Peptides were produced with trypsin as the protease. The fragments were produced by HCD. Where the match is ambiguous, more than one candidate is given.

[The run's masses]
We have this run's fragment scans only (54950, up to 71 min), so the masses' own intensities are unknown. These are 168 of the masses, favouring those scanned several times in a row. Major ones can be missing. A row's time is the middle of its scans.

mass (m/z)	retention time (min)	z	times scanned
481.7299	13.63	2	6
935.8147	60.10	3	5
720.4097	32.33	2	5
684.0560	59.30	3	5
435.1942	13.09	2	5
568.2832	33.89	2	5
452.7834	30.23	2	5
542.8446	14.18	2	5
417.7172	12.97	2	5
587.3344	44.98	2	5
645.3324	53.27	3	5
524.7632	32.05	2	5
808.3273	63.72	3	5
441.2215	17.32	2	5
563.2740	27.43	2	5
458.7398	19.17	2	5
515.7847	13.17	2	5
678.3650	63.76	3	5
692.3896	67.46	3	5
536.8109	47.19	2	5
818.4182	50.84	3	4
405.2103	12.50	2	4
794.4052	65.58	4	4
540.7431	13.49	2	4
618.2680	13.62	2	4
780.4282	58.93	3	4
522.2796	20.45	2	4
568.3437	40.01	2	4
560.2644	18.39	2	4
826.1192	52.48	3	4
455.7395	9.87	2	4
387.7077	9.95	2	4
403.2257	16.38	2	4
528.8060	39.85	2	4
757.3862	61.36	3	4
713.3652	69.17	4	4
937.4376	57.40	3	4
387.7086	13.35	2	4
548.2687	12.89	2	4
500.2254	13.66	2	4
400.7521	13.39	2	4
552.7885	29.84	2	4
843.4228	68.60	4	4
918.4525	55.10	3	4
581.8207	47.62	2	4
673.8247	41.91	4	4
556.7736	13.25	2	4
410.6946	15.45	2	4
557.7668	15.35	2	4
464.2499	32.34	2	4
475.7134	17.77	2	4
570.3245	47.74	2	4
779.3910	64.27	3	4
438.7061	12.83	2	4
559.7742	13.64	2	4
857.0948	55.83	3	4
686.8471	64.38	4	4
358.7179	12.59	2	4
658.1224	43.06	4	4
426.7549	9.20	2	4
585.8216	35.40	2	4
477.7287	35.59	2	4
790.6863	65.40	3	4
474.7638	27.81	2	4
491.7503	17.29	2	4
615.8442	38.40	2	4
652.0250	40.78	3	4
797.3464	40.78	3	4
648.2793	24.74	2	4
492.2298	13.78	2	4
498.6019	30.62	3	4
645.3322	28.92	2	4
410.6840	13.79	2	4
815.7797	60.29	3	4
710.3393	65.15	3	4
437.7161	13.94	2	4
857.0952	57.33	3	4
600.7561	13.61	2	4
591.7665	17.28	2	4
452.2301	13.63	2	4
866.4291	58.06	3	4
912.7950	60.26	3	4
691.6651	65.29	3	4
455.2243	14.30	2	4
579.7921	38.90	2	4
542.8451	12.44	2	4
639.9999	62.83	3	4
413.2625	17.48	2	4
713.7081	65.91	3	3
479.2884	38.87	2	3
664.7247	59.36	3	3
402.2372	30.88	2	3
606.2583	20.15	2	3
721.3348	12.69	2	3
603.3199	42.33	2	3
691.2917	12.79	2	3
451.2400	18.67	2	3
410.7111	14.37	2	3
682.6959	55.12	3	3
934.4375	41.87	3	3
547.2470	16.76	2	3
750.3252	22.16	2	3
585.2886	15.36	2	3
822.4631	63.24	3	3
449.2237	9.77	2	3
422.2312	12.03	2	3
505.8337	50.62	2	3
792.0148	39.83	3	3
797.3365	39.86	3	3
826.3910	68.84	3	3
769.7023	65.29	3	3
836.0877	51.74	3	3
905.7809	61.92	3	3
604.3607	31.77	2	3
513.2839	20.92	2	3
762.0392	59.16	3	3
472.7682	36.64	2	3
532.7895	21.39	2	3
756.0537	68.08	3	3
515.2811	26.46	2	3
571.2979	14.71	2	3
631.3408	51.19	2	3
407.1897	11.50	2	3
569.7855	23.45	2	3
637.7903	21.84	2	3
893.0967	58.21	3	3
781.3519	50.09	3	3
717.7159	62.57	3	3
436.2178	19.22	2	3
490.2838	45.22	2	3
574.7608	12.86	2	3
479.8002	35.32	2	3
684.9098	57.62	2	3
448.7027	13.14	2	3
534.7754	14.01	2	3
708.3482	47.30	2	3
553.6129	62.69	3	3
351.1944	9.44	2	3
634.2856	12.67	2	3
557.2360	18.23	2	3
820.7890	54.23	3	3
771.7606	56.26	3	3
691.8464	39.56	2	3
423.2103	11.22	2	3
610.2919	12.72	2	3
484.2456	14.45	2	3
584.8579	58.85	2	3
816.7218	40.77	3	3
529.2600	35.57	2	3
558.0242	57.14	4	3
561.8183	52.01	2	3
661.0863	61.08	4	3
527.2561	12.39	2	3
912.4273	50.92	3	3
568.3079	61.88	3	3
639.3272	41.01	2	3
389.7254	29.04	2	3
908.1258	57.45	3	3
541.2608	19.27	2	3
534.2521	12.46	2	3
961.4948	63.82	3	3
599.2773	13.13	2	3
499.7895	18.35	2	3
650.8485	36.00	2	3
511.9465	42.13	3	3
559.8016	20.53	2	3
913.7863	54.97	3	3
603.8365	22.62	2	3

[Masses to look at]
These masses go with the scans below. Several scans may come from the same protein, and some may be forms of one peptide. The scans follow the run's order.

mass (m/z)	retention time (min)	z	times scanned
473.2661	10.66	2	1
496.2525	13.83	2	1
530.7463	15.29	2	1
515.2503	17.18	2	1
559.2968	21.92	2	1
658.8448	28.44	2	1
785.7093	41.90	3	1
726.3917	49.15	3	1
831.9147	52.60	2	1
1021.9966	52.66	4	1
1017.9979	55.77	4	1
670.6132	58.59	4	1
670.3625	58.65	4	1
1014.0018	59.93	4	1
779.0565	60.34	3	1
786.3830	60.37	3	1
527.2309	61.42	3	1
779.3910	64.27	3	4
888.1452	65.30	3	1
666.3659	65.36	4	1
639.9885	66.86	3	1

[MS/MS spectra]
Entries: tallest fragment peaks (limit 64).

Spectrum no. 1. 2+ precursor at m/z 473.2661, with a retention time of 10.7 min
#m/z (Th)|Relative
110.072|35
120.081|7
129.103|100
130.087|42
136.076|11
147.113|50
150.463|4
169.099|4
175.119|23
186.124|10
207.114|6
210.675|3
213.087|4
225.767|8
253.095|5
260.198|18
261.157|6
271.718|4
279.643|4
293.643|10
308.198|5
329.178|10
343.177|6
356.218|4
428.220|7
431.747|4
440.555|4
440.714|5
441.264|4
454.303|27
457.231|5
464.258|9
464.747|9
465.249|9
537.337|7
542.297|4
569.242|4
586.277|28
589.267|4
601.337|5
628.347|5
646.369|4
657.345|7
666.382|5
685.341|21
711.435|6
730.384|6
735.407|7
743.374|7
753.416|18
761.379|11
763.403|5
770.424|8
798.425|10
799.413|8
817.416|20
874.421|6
Peptide call: KGNQRTNK [high]
Annotation: 129.103 -> y1-H2O | 147.113 -> y1 | 130.087 -> y1-NH3 | 817.416 -> y7 | 186.124 -> b2 | 465.249 -> precursor-NH3^2 iso1 | 464.747 -> precursor-NH3^2 | 464.258 -> precursor-H2O^2 | 799.413 -> b7 | 743.374 -> y6-NH3 | 428.220 -> b4 | 261.157 -> y2 | 628.347 -> y5-H2O | 169.099 -> b2-NH3 | 646.369 -> y5

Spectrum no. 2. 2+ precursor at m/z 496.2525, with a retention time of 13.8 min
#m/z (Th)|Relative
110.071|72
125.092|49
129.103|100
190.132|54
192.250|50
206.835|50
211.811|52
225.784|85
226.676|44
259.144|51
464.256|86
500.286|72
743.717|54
Peptide call: KHDFPGYK [low]
Annotation: 129.103 -> y1-H2O | 464.256 -> y4 | 110.071 -> imm(H)

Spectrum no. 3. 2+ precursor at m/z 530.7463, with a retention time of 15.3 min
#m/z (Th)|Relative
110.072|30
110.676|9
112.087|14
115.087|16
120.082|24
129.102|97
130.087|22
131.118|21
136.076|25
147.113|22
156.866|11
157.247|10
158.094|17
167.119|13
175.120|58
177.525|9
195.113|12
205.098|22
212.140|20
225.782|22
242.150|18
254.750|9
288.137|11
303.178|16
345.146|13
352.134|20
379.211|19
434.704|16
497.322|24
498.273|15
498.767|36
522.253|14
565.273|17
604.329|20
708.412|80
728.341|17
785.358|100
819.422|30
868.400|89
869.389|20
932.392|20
Peptide call: KM[Oxidation]GYGEGFR [very high]
Annotation: 785.358 -> y7 | 868.400 -> y8-CH4SO | 175.120 -> y1 | 136.076 -> imm(Y) | 120.082 -> imm(F) | 932.392 -> y8 | 212.140 -> b2-CH4SO | 379.211 -> y3 | 158.094 -> y1-NH3 | 728.341 -> y6 | 565.273 -> y5 | 112.087 -> imm(R-NH3)

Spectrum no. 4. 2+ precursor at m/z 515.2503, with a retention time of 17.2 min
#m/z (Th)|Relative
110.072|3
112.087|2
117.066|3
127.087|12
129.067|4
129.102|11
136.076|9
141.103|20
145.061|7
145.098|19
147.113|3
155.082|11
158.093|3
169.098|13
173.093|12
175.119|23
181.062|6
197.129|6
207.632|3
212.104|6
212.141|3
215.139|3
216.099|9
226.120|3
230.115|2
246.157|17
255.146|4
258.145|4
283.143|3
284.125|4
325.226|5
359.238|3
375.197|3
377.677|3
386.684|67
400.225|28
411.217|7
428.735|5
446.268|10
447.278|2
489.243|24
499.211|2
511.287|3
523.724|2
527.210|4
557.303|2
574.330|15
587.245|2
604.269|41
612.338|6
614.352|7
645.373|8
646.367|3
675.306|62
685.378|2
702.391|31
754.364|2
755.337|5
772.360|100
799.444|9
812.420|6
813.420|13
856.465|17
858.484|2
Peptide call: SGLPADNEAR [very high]
Annotation: 772.360 -> y7 | 386.684 -> y7^2 | 675.306 -> y6 | 604.269 -> y5 | 489.243 -> y4 | 175.119 -> y1 | 141.103 -> int PA-CO | 246.157 -> y2 | 169.098 -> int PA | 145.061 -> b2 | 755.337 -> y7-NH3 | 258.145 -> b3 | 527.210 -> int PADNE | 284.125 -> int PAD | 158.093 -> y1-NH3 | 117.066 -> a2 | 377.677 -> y7-H2O^2 | 375.197 -> y3 | 112.087 -> imm(R-NH3) | 587.245 -> y5-NH3

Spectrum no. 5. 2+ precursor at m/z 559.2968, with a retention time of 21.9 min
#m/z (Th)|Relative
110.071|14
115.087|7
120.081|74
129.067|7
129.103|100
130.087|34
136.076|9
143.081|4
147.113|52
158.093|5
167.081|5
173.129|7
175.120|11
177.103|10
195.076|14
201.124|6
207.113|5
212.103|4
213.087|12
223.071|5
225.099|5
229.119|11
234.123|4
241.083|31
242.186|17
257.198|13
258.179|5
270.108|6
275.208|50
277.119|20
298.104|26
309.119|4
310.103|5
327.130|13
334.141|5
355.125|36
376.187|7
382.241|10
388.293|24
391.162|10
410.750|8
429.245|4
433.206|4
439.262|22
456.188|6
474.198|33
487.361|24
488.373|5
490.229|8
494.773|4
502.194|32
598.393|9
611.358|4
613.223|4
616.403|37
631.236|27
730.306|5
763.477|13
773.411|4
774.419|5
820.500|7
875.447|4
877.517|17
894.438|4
Peptide call: EE[Dehydrated]GGFEVIKK [moderate]; else E[Dehydrated]EGGFEVIKK [very low]
Same sequence; the site is what is uncertain.
Annotation (top candidate): 129.103 -> y1-H2O | 120.081 -> imm(F) | 147.113 -> y1 | 275.208 -> y2 | 616.403 -> y5 | 355.125 -> b4 | 130.087 -> y1-NH3 | 474.198 -> a5 | 502.194 -> b5 | 241.083 -> b2 | 631.236 -> b6 | 298.104 -> b3 | 388.293 -> y3 | 487.361 -> y4 | 439.262 -> y8^2 | 277.119 -> int FE | 877.517 -> y8 | 242.186 -> int IK | 763.477 -> y6 | 257.198 -> y2-H2O | 327.130 -> a4 | 213.087 -> a2 | 229.119 -> int EV | 391.162 -> int GGFE | 382.241 -> y6^2 | 598.393 -> y5-H2O | 410.750 -> y7^2 | 376.187 -> int FEV | 820.500 -> y7 | 201.124 -> int EV-CO | 270.108 -> a3 | 334.141 -> int GFE | 223.071 -> b2-H2O | 730.306 -> b7 | 258.179 -> y2-NH3 | 433.206 -> int GFEV | 613.223 -> b6-H2O | 494.773 -> y9^2

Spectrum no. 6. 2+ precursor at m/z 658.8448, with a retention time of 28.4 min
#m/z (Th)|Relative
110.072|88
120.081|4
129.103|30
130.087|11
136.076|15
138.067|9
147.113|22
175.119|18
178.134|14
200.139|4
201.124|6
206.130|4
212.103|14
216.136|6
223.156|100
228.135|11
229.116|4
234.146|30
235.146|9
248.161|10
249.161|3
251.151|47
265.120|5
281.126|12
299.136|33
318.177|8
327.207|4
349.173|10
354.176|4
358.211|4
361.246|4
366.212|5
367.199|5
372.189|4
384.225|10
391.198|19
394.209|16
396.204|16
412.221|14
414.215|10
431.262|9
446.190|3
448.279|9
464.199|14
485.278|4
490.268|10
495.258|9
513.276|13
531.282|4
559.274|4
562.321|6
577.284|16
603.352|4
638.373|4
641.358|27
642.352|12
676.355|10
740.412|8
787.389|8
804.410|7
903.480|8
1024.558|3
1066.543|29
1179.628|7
Peptide call: HIYVQVIDDSK [very high]
Annotation: 223.156 -> a2 | 110.072 -> imm(H) | 251.151 -> b2 | 129.103 -> y1-H2O | 234.146 -> y2 | 1066.543 -> y9 | 147.113 -> y1 | 391.198 -> int YVQ | 577.284 -> y5 | 396.204 -> b3-H2O | 136.076 -> imm(Y) | 464.199 -> y4 | 130.087 -> y1-NH3 | 228.135 -> int VQ | 414.215 -> b3 | 490.268 -> int YVQV | 676.355 -> y6 | 349.173 -> y3 | 740.412 -> b6 | 787.389 -> y7-NH3 | 903.480 -> y8 | 1179.628 -> y10 | 804.410 -> y7 | 201.124 -> int ID-CO | 216.136 -> y2-H2O | 229.116 -> int ID | 200.139 -> int VQ-CO | 559.274 -> y5-H2O | 446.190 -> y4-H2O

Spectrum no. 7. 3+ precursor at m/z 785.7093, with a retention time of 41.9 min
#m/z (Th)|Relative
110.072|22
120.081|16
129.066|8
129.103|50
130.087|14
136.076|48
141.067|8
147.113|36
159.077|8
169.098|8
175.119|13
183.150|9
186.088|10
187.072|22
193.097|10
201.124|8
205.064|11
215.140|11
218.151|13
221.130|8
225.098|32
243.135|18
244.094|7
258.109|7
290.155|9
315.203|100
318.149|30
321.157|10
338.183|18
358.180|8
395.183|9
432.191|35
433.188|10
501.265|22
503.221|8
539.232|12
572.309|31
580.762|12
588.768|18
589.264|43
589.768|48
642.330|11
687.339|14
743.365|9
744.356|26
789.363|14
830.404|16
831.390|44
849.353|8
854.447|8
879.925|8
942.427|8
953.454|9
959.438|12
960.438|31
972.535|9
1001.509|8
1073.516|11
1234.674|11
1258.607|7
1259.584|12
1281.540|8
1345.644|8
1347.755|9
Peptide call: GAGYTFGQDISEQFHQTNNLK [high]
Annotation: 129.103 -> y1-H2O | 136.076 -> imm(Y) | 147.113 -> y1 | 432.191 -> b5-H2O | 572.309 -> y5-NH3 | 501.265 -> y8^2 | 110.072 -> imm(H) | 120.081 -> imm(F) | 130.087 -> y1-NH3 | 186.088 -> b3 | 953.454 -> y16^2 | 1001.509 -> y8 | 129.066 -> b2 | 1345.644 -> y11 | 854.447 -> y7 | 879.925 -> y15^2 | 1258.607 -> y10

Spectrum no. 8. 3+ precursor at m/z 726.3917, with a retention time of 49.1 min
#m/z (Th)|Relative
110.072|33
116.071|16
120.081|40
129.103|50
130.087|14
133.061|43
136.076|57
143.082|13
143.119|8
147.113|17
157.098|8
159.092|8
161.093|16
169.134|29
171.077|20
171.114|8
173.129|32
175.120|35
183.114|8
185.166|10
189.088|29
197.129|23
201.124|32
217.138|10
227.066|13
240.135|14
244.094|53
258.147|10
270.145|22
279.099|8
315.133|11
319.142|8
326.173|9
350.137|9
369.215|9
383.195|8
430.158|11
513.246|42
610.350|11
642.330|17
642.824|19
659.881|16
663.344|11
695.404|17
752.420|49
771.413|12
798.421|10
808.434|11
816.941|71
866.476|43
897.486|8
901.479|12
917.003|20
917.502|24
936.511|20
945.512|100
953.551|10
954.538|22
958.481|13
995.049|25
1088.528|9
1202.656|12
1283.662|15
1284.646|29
Peptide call: STVGTVENAVTTVVRPVYER [very high]
Annotation: 945.512 -> y17^2 | 816.941 -> y14^2 | 136.076 -> imm(Y) | 244.094 -> int EN | 129.103 -> int VG-CO | 752.420 -> y13^2 | 866.476 -> y15^2 | 175.120 -> y1 | 173.129 -> int TV-CO | 201.124 -> int TV | 169.134 -> int PV-CO | 189.088 -> b2 | 995.049 -> y18^2 | 917.502 -> y16^2 iso1 | 197.129 -> int PV | 270.145 -> b3-H2O | 936.511 -> y17-H2O^2 | 917.003 -> y16^2 | 171.077 -> b2-H2O | 695.404 -> y12^2 | 161.093 -> a2 | 659.881 -> y11^2 | 240.135 -> int TVG-H2O | 958.481 -> b10 | 1202.656 -> y10-NH3 | 808.434 -> y14-NH3^2 | 315.133 -> int ENA | 663.344 -> y5 | 610.350 -> y10^2 | 258.147 -> int TVG | 143.119 -> int AV-CO | 171.114 -> int AV | 183.114 -> int TV-H2O | 157.098 -> int VG

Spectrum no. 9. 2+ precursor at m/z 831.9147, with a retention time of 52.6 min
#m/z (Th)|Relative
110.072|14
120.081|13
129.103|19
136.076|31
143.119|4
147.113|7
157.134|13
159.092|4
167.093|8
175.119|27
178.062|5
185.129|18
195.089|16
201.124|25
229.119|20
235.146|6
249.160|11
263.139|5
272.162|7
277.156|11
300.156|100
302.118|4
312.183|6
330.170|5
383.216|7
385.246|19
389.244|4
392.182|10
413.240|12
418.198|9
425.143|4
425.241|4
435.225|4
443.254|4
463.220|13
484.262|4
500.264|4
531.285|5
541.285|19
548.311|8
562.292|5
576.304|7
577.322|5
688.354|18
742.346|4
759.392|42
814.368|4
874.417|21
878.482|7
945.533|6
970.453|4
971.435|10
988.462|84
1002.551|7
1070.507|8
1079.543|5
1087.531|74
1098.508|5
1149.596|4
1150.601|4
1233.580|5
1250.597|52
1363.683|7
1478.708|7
Peptide call: LADLYVNDAFGTAHR [very high]
Annotation: 300.156 -> b3 | 988.462 -> y9 | 1087.531 -> y10 | 1250.597 -> y11 | 759.392 -> y7 | 136.076 -> imm(Y) | 175.119 -> y1 | 201.124 -> int DL-CO | 874.417 -> y8 | 229.119 -> int DL | 385.246 -> a4 | 541.285 -> y5 | 688.354 -> y6 | 185.129 -> b2 | 110.072 -> imm(H) | 157.134 -> a2 | 463.220 -> int ADLY | 120.081 -> imm(F) | 413.240 -> b4 | 277.156 -> int LY | 249.160 -> int LY-CO | 392.182 -> int DLY | 971.435 -> y9-NH3 | 548.311 -> a5 | 1070.507 -> y10-NH3 | 1478.708 -> y13 | 383.216 -> y3 | 1363.683 -> y12 | 576.304 -> b5 | 272.162 -> a3 | 235.146 -> int YV-CO | 263.139 -> int YV | 970.453 -> y9-H2O | 484.262 -> y4

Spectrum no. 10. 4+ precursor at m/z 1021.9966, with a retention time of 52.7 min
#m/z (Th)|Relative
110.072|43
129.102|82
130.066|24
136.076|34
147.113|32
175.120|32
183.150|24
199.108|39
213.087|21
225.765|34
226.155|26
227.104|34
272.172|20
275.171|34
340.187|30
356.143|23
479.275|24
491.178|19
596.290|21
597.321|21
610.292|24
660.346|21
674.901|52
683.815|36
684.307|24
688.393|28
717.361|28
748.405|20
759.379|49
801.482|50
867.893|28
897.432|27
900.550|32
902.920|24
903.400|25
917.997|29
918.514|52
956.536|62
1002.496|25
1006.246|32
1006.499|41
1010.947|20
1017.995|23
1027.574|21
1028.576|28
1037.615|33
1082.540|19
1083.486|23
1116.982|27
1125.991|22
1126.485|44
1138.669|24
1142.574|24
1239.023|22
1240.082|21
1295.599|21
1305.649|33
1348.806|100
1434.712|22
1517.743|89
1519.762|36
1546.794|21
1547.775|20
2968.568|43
Peptide call: KPEEIGAGDQGHM[Oxidation]FGYATDETPELM[Oxidation]PLTHVLATQLGAK [high]
Annotation: 1348.806 -> y13 | 129.102 -> y1-H2O | 674.901 -> y13^2 | 801.482 -> y8 | 1126.485 -> b21^2 iso1 | 110.072 -> imm(H) | 683.815 -> b13^2 | 136.076 -> imm(Y) | 275.171 -> y3 | 1037.615 -> y10 | 147.113 -> y1 | 900.550 -> y9 | 340.187 -> int PEL | 917.997 -> y17^2 | 688.393 -> y7 | 1116.982 -> b21-H2O^2 | 897.432 -> b9 | 226.155 -> b2 | 1138.669 -> y11 | 610.292 -> b12^2 | 356.143 -> int PEE | 1125.991 -> b21^2 | 1239.023 -> b23^2 | 1295.599 -> b24^2 | 597.321 -> b5 | 1010.947 -> b19^2 | 748.405 -> y14^2

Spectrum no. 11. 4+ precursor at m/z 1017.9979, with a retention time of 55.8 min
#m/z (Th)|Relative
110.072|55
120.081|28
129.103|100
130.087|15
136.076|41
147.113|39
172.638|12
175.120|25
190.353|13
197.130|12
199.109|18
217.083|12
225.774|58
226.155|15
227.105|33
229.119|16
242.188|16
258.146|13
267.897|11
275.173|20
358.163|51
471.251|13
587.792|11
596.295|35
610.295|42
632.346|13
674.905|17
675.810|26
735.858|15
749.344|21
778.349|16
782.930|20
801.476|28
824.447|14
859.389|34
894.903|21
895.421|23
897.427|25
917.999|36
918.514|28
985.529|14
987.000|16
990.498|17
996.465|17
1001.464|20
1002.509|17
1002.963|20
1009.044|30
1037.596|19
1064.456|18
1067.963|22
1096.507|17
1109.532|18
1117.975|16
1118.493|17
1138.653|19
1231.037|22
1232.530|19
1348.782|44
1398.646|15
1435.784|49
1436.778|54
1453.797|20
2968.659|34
Against scan 10, the neutral mass is about 15.99 Da lighter. Recurring here: that scan's y1, y3, y8, y10, y11, y13, y13^2 and y17^2. Shifted by that mass, divided by the ion's charge: scan 10's b13^2 to 675.810, b21^2 to 1117.975, b23^2 to 1231.037.
Peptide call: KPEEIGAGDQGHMFGYATDETPELM[Oxidation]PLTHVLATQLGAK [high]
Annotation: 129.103 -> y1-H2O | 110.072 -> imm(H) | 1348.782 -> y13 | 610.295 -> b12^2 | 136.076 -> imm(Y) | 147.113 -> y1 | 917.999 -> y17^2 | 859.389 -> b16^2 | 120.081 -> imm(F) | 801.476 -> y8 | 675.810 -> b13^2 | 897.427 -> b9 | 1231.037 -> b23^2 | 894.903 -> b17^2 | 749.344 -> b14^2 | 275.173 -> y3 | 1138.653 -> y11 | 1037.596 -> y10 | 1096.507 -> y30^3 | 674.905 -> y13^2 | 1117.975 -> b21^2 | 226.155 -> b2 | 130.087 -> y1-NH3 | 258.146 -> y3-NH3

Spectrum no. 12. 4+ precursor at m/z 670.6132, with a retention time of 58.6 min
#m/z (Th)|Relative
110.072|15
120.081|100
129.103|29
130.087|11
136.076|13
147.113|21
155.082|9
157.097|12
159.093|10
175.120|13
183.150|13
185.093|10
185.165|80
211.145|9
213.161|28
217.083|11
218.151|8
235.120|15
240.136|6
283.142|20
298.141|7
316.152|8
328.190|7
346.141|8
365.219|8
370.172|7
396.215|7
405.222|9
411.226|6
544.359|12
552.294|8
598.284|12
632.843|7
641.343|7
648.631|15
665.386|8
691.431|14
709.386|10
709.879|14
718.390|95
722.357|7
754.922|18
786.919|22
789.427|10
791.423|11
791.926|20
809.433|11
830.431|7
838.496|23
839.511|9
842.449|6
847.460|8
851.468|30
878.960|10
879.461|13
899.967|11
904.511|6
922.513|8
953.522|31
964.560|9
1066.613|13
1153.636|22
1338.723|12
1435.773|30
Peptide call: EKPHVAFLPSPGM[Oxidation]GHIIPLFEFAK selected as M+1 [moderate]; else EKPHVAFLPSP[Oxidation]GMGHIIPLFEFAK selected as M+1 [very low]
Same sequence; the site is what is uncertain.
Annotation (top candidate): 120.081 -> imm(F) | 851.468 -> y7 | 129.103 -> y1-H2O | 786.919 -> y14^2 | 147.113 -> y1 | 754.922 -> y14-CH4SO^2 | 110.072 -> imm(H) | 709.879 -> y12^2 | 879.461 -> y16^2 iso1 | 130.087 -> y1-NH3 | 809.433 -> b7 | 791.423 -> b7-H2O | 878.960 -> y16^2 | 964.560 -> y8 | 405.222 -> b7^2 | 922.513 -> b8 | 218.151 -> y2 | 365.219 -> y3 | 552.294 -> int PHVAF | 396.215 -> b7-H2O^2 | 830.431 -> y15^2 | 240.136 -> b2-H2O | 904.511 -> b8-H2O

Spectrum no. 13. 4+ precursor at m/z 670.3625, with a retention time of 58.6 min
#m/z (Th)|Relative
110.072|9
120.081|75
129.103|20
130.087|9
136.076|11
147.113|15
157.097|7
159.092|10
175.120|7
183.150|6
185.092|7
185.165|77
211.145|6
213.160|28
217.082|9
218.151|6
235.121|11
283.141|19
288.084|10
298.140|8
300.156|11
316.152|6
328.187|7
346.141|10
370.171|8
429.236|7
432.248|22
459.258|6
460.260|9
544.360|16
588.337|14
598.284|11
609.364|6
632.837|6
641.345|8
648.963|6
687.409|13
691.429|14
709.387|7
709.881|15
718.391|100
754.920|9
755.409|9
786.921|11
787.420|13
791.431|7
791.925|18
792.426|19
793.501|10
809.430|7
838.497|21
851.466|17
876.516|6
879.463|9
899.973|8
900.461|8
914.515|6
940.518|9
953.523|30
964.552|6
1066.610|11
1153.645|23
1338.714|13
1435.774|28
Peptide call: EKPHVAFLPSPGM[Oxidation]GHIIPLFEFAK [high]
Annotation: 120.081 -> imm(F) | 129.103 -> y1-H2O | 851.466 -> y7 | 709.881 -> y12^2 | 147.113 -> y1 | 787.420 -> y14^2 iso1 | 786.921 -> y14^2 | 754.920 -> y14-CH4SO^2 | 110.072 -> imm(H) | 130.087 -> y1-NH3 | 809.430 -> b7 | 791.431 -> b7-H2O | 218.151 -> y2 | 964.552 -> y8

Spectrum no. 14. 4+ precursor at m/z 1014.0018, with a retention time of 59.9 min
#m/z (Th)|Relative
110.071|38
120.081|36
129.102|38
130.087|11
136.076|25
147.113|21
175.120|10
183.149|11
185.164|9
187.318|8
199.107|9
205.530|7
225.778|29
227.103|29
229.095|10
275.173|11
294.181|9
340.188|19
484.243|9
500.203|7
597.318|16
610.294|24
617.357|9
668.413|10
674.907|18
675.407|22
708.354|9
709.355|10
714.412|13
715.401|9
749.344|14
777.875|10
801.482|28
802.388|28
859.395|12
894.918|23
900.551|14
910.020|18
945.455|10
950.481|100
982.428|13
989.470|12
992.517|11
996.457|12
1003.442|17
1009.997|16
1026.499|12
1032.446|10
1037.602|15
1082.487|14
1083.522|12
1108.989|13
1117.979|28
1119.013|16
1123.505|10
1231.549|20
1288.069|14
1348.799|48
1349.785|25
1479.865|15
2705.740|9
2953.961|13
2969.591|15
Relative to scan 11, the neutral mass is about 15.98 Da lighter. Recurring here: scan 11's b17^2, b21^2, y1, y3, y8, y10, y13 and y13^2. Shifted by that mass, divided by the ion's charge: scan 11's y17^2 to 910.020.
Peptide call: KPEEIGAGDQGHMFGYATDETPELMPLTHVLATQLGAK [high]
Annotation: 1348.799 -> y13 | 129.102 -> y1-H2O | 110.071 -> imm(H) | 120.081 -> imm(F) | 227.103 -> int PE | 1117.979 -> b21^2 | 801.482 -> y8 | 136.076 -> imm(Y) | 610.294 -> b12^2 | 894.918 -> b17^2 | 675.407 -> y13^2 iso1 | 147.113 -> y1 | 340.188 -> int PEL | 674.907 -> y13^2 | 910.020 -> y17^2 | 597.318 -> b5 | 1479.865 -> y14 | 1037.602 -> y10 | 900.551 -> y9 | 749.344 -> b14^2 | 1108.989 -> b21-H2O^2 | 859.395 -> b16^2 | 275.173 -> y3 | 130.087 -> y1-NH3 | 484.243 -> b4 | 199.107 -> int TP | 708.354 -> b7-NH3 | 617.357 -> y6

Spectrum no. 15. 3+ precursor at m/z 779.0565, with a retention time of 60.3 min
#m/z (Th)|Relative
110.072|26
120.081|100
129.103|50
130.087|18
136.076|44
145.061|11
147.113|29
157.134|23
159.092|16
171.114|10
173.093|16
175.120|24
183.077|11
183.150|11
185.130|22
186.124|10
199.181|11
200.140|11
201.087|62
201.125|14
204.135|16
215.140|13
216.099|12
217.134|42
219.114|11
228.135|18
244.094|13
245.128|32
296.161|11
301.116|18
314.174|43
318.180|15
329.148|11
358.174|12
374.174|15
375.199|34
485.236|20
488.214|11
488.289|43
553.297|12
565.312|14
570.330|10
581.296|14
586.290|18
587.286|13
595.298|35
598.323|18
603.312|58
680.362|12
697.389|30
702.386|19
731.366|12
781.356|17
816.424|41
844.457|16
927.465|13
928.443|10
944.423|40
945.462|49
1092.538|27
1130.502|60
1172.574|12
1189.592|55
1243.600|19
Peptide call: LAGENIVFASGSPFENVDLGNGK [very high]
Annotation: 120.081 -> imm(F) | 603.312 -> y6 | 1189.592 -> y11 | 129.103 -> y1-H2O | 945.462 -> y9 | 488.289 -> y5 | 217.134 -> int PF-CO | 816.424 -> y8 | 595.298 -> y11^2 | 375.199 -> y4 | 245.128 -> int PF | 697.389 -> b7 | 147.113 -> y1 | 1092.538 -> y10 | 157.134 -> a2 | 185.130 -> b2 | 485.236 -> b5 | 702.386 -> y7 | 301.116 -> int GEN | 586.290 -> y6-NH3 | 228.135 -> int NI | 598.323 -> b6 | 130.087 -> y1-NH3 | 204.135 -> y2 | 844.457 -> b8 | 318.180 -> y3 | 374.174 -> int PFE | 581.296 -> b6-NH3 | 927.465 -> y9-H2O | 587.286 -> int PFENV | 244.094 -> int EN | 680.362 -> b7-NH3 | 1172.574 -> y11-NH3 | 216.099 -> int ASG | 358.174 -> y4-NH3 | 329.148 -> int NVD | 219.114 -> int FA | 145.061 -> int SG | 488.214 -> int PFEN | 200.140 -> int NI-CO | 186.124 -> y2-H2O | 570.330 -> a6 | 171.114 -> int LG | 928.443 -> y9-NH3

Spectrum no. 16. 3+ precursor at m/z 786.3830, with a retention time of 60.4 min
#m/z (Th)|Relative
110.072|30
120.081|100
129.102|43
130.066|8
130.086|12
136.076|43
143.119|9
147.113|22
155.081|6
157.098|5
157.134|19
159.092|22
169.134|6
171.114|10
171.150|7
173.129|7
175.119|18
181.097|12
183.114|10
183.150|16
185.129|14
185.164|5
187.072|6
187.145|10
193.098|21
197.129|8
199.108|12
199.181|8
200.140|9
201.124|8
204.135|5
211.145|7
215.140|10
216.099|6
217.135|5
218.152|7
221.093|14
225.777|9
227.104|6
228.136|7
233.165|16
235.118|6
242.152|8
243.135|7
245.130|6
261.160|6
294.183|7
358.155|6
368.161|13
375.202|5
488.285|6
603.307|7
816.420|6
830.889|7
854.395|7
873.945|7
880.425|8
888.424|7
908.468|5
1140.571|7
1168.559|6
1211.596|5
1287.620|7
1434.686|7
Peptide call: LAGENIVFASGSPFENVDLGNGK + a sodium ion in place of a proton (+21.982 Da) (site open) [low]
Annotation: 120.081 -> imm(F) | 129.102 -> y1-H2O | 147.113 -> y1 | 157.134 -> a2 | 185.129 -> b2 | 130.086 -> y1-NH3 | 242.152 -> b3 | 880.425 -> y17^2 | 603.307 -> y6 | 830.889 -> y16^2 | 816.420 -> y8 | 216.099 -> int ASG | 488.285 -> y5 | 375.202 -> y4 | 204.135 -> y2

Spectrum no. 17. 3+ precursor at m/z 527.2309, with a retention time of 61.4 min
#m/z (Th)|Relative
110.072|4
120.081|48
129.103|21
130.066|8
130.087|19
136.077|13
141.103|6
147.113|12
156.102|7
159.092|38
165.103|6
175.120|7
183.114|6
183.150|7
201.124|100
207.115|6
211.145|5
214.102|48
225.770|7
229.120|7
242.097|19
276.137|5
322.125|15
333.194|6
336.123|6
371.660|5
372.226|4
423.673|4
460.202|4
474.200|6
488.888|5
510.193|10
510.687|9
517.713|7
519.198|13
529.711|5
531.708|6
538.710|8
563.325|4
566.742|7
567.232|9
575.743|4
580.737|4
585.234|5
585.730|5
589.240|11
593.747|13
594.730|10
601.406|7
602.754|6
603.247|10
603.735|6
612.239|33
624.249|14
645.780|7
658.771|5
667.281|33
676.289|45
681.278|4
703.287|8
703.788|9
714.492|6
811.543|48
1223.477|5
Peptide call: unknown

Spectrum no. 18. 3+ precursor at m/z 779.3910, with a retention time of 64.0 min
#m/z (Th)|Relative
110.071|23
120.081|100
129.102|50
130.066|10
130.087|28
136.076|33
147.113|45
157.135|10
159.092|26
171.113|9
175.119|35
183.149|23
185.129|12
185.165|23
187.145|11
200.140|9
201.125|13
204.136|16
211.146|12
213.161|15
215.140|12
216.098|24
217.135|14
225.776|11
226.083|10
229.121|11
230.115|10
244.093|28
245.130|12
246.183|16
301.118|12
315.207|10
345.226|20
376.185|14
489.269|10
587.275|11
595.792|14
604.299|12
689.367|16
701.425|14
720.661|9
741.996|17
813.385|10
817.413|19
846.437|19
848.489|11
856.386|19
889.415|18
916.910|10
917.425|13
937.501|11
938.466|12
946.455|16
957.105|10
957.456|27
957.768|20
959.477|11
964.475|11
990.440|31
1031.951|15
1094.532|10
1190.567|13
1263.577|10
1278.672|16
Compared with scan 15, this peptide measures about 1.00 Da heavier. Recurring here: that scan's b2, y1 and y2. Shifted by that mass, divided by the ion's charge: scan 15's y8 to 817.413, y9 to 946.455, y11^2 to 595.792.
Peptide call: LAGENIVFASGSPFENVDLGN[Deamidated]GK [high]
Annotation: 120.081 -> imm(F) | 129.102 -> y1-H2O | 147.113 -> y1 | 130.087 -> y1-NH3 | 216.098 -> int ASG | 817.413 -> y8 | 204.136 -> y2 | 946.455 -> y9 | 376.185 -> y4 | 595.792 -> y11^2 | 1190.567 -> y11 | 301.118 -> int GEN | 185.129 -> b2 | 604.299 -> y6 | 587.275 -> y6-NH3 | 157.135 -> a2 | 489.269 -> y5

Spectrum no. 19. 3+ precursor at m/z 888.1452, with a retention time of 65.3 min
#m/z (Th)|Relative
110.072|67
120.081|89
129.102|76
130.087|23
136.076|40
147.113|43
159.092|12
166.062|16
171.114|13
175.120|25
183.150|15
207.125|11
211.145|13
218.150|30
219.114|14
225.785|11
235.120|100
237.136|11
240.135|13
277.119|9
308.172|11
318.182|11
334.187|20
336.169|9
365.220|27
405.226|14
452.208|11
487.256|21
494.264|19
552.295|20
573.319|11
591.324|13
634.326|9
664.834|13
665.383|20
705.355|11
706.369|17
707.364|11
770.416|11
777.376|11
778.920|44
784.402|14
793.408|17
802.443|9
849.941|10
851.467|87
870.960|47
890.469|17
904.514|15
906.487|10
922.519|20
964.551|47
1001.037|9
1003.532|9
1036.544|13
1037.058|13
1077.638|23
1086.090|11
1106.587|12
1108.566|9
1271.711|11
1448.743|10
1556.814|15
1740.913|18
Against scan 13, this peptide measures about 16.01 Da lighter. Shared peaks include scan 13's y1, y2, y7 and y8. Shifted by that mass, divided by the ion's charge: scan 13's y14^2 to 778.920.
Peptide call: EKPHVAFLPSPGMGHIIPLFEFAK [very high]
Annotation: 235.120 -> int PH | 120.081 -> imm(F) | 851.467 -> y7 | 129.102 -> y1-H2O | 110.072 -> imm(H) | 964.551 -> y8 | 870.960 -> y16^2 | 778.920 -> y14^2 | 147.113 -> y1 | 218.150 -> y2 | 365.220 -> y3 | 1077.638 -> y9 | 130.087 -> y1-NH3 | 487.256 -> int PLFE | 334.187 -> int PHV | 552.295 -> int PHVAF | 922.519 -> b8 | 494.264 -> y4 | 1740.913 -> y16 | 793.408 -> b15^2 | 1556.814 -> y14 | 904.514 -> b8-H2O | 183.150 -> int LP-CO | 405.226 -> b7^2 | 219.114 -> int AF | 784.402 -> b15-H2O^2 | 591.324 -> b5 | 211.145 -> int LP | 1036.544 -> y19^2 | 240.135 -> b2-H2O | 171.114 -> int VA | 1106.587 -> b10 | 573.319 -> b5-H2O | 1086.090 -> y20^2 | 1271.711 -> y11 | 237.136 -> int HV | 308.172 -> int HVA | 207.125 -> int PH-CO | 318.182 -> int VAF | 770.416 -> y14-NH3^2 | 1448.743 -> b14 | 849.941 -> b16^2 | 906.487 -> b17^2 | 277.119 -> int FE | 1001.037 -> y18^2 | 634.326 -> int PLFEF

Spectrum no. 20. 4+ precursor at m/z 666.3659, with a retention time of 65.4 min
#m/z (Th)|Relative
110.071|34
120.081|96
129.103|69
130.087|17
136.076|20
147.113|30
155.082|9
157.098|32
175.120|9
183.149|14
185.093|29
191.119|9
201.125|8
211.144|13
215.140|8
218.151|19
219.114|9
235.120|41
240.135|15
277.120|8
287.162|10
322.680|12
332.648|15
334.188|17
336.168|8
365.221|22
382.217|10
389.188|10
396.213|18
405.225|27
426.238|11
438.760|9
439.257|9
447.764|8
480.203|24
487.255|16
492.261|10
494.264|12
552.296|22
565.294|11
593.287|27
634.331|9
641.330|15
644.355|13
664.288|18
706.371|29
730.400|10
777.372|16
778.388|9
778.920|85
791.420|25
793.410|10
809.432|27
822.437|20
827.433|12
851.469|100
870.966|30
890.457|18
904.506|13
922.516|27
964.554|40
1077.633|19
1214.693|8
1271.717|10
Same neutral mass as scan 19, at another charge and at about the same time. Shared peaks include that scan's y3, y4, y7, y8, y9, y11, y14^2 and y16^2.
Peptide call: EKPHVAFLPSPGMGHIIPLFEFAK [high]
Annotation: 851.469 -> y7 | 120.081 -> imm(F) | 778.920 -> y14^2 | 129.103 -> y1-H2O | 235.120 -> int PH | 964.554 -> y8 | 110.071 -> imm(H) | 157.098 -> int PS-CO | 870.966 -> y16^2 | 147.113 -> y1 | 185.093 -> int PS | 593.287 -> int PGMGHI | 809.432 -> b7 | 405.225 -> int PHVA | 922.516 -> b8 | 791.420 -> b7-H2O | 480.203 -> int PGMGH | 552.296 -> int PHVAF | 365.221 -> y3 | 822.437 -> y15^2 | 1077.633 -> y9 | 218.151 -> y2 | 396.213 -> b7-H2O^2 | 334.188 -> int PHV | 130.087 -> y1-NH3 | 487.255 -> int PLFE | 240.135 -> b2-H2O | 641.330 -> y5 | 183.149 -> int LP-CO | 904.506 -> b8-H2O | 211.144 -> int LP | 644.355 -> b6-H2O | 494.264 -> y4 | 322.680 -> b6-H2O^2 | 426.238 -> y7^2 | 492.261 -> b4 | 730.400 -> y13^2 | 793.410 -> b15^2 | 287.162 -> b5-H2O^2 | 1271.717 -> y11 | 219.114 -> int AF | 191.119 -> int AF-CO | 155.082 -> int PG | 277.120 -> int FE | 201.125 -> y2-NH3 | 1214.693 -> y10

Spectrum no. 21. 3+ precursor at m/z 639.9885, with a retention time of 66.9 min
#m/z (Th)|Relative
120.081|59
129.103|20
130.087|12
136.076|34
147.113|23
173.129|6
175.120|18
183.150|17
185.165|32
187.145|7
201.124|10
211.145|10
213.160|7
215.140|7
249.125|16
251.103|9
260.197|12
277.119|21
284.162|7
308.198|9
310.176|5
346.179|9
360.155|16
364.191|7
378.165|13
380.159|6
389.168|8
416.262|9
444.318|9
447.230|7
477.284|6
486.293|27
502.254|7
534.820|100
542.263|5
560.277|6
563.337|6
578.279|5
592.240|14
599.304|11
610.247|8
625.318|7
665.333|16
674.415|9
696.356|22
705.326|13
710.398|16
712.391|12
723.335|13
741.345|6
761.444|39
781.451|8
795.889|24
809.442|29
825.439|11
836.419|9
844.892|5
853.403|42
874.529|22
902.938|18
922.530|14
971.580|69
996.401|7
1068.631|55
Peptide call: IVDNFPGQSIDFFGALR plus a sodium ion in place of a proton (+21.982 Da), site not determined [high]
Annotation: 120.081 -> imm(F) | 853.403 -> y15^2 | 185.165 -> a2 | 795.889 -> y14^2 | 175.120 -> y1 | 902.938 -> y16^2 | 665.333 -> y12^2 | 710.398 -> y6 | 416.262 -> y4 | 213.160 -> b2 | 563.337 -> y5 | 844.892 -> y15-NH3^2 | 310.176 -> b3-H2O

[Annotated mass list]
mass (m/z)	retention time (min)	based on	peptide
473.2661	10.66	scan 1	KGNQRTNK
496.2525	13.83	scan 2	KHDFPGYK (uncertain)
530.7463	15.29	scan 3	KM[Oxidation]GYGEGFR
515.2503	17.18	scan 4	SGLPADNEAR
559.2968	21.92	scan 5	EE[Dehydrated]GGFEVIKK (site uncertain)
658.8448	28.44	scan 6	HIYVQVIDDSK
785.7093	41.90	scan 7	GAGYTFGQDISEQFHQTNNLK
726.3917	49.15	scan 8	STVGTVENAVTTVVRPVYER
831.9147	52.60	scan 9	LADLYVNDAFGTAHR
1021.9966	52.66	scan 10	KPEEIGAGDQGHM[Oxidation]FGYATDETPELM[Oxidation]PLTHVLATQLGAK
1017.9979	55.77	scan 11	KPEEIGAGDQGHMFGYATDETPELM[Oxidation]PLTHVLATQLGAK
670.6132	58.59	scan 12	EKPHVAFLPSPGM[Oxidation]GHIIPLFEFAK selected as M+1 (site uncertain)
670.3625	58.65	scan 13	EKPHVAFLPSPGM[Oxidation]GHIIPLFEFAK
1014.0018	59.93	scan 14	KPEEIGAGDQGHMFGYATDETPELMPLTHVLATQLGAK
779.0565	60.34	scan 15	LAGENIVFASGSPFENVDLGNGK
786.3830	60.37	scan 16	LAGENIVFASGSPFENVDLGNGK plus a sodium ion in place of a proton (+21.982 Da), site not determined (only a guess)
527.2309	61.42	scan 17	unassigned
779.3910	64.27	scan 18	LAGENIVFASGSPFENVDLGN[Deamidated]GK
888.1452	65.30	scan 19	EKPHVAFLPSPGMGHIIPLFEFAK
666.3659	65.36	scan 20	EKPHVAFLPSPGMGHIIPLFEFAK
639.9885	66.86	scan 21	IVDNFPGQSIDFFGALR and a sodium ion in place of a proton (+21.982 Da), position not fixed by the fragments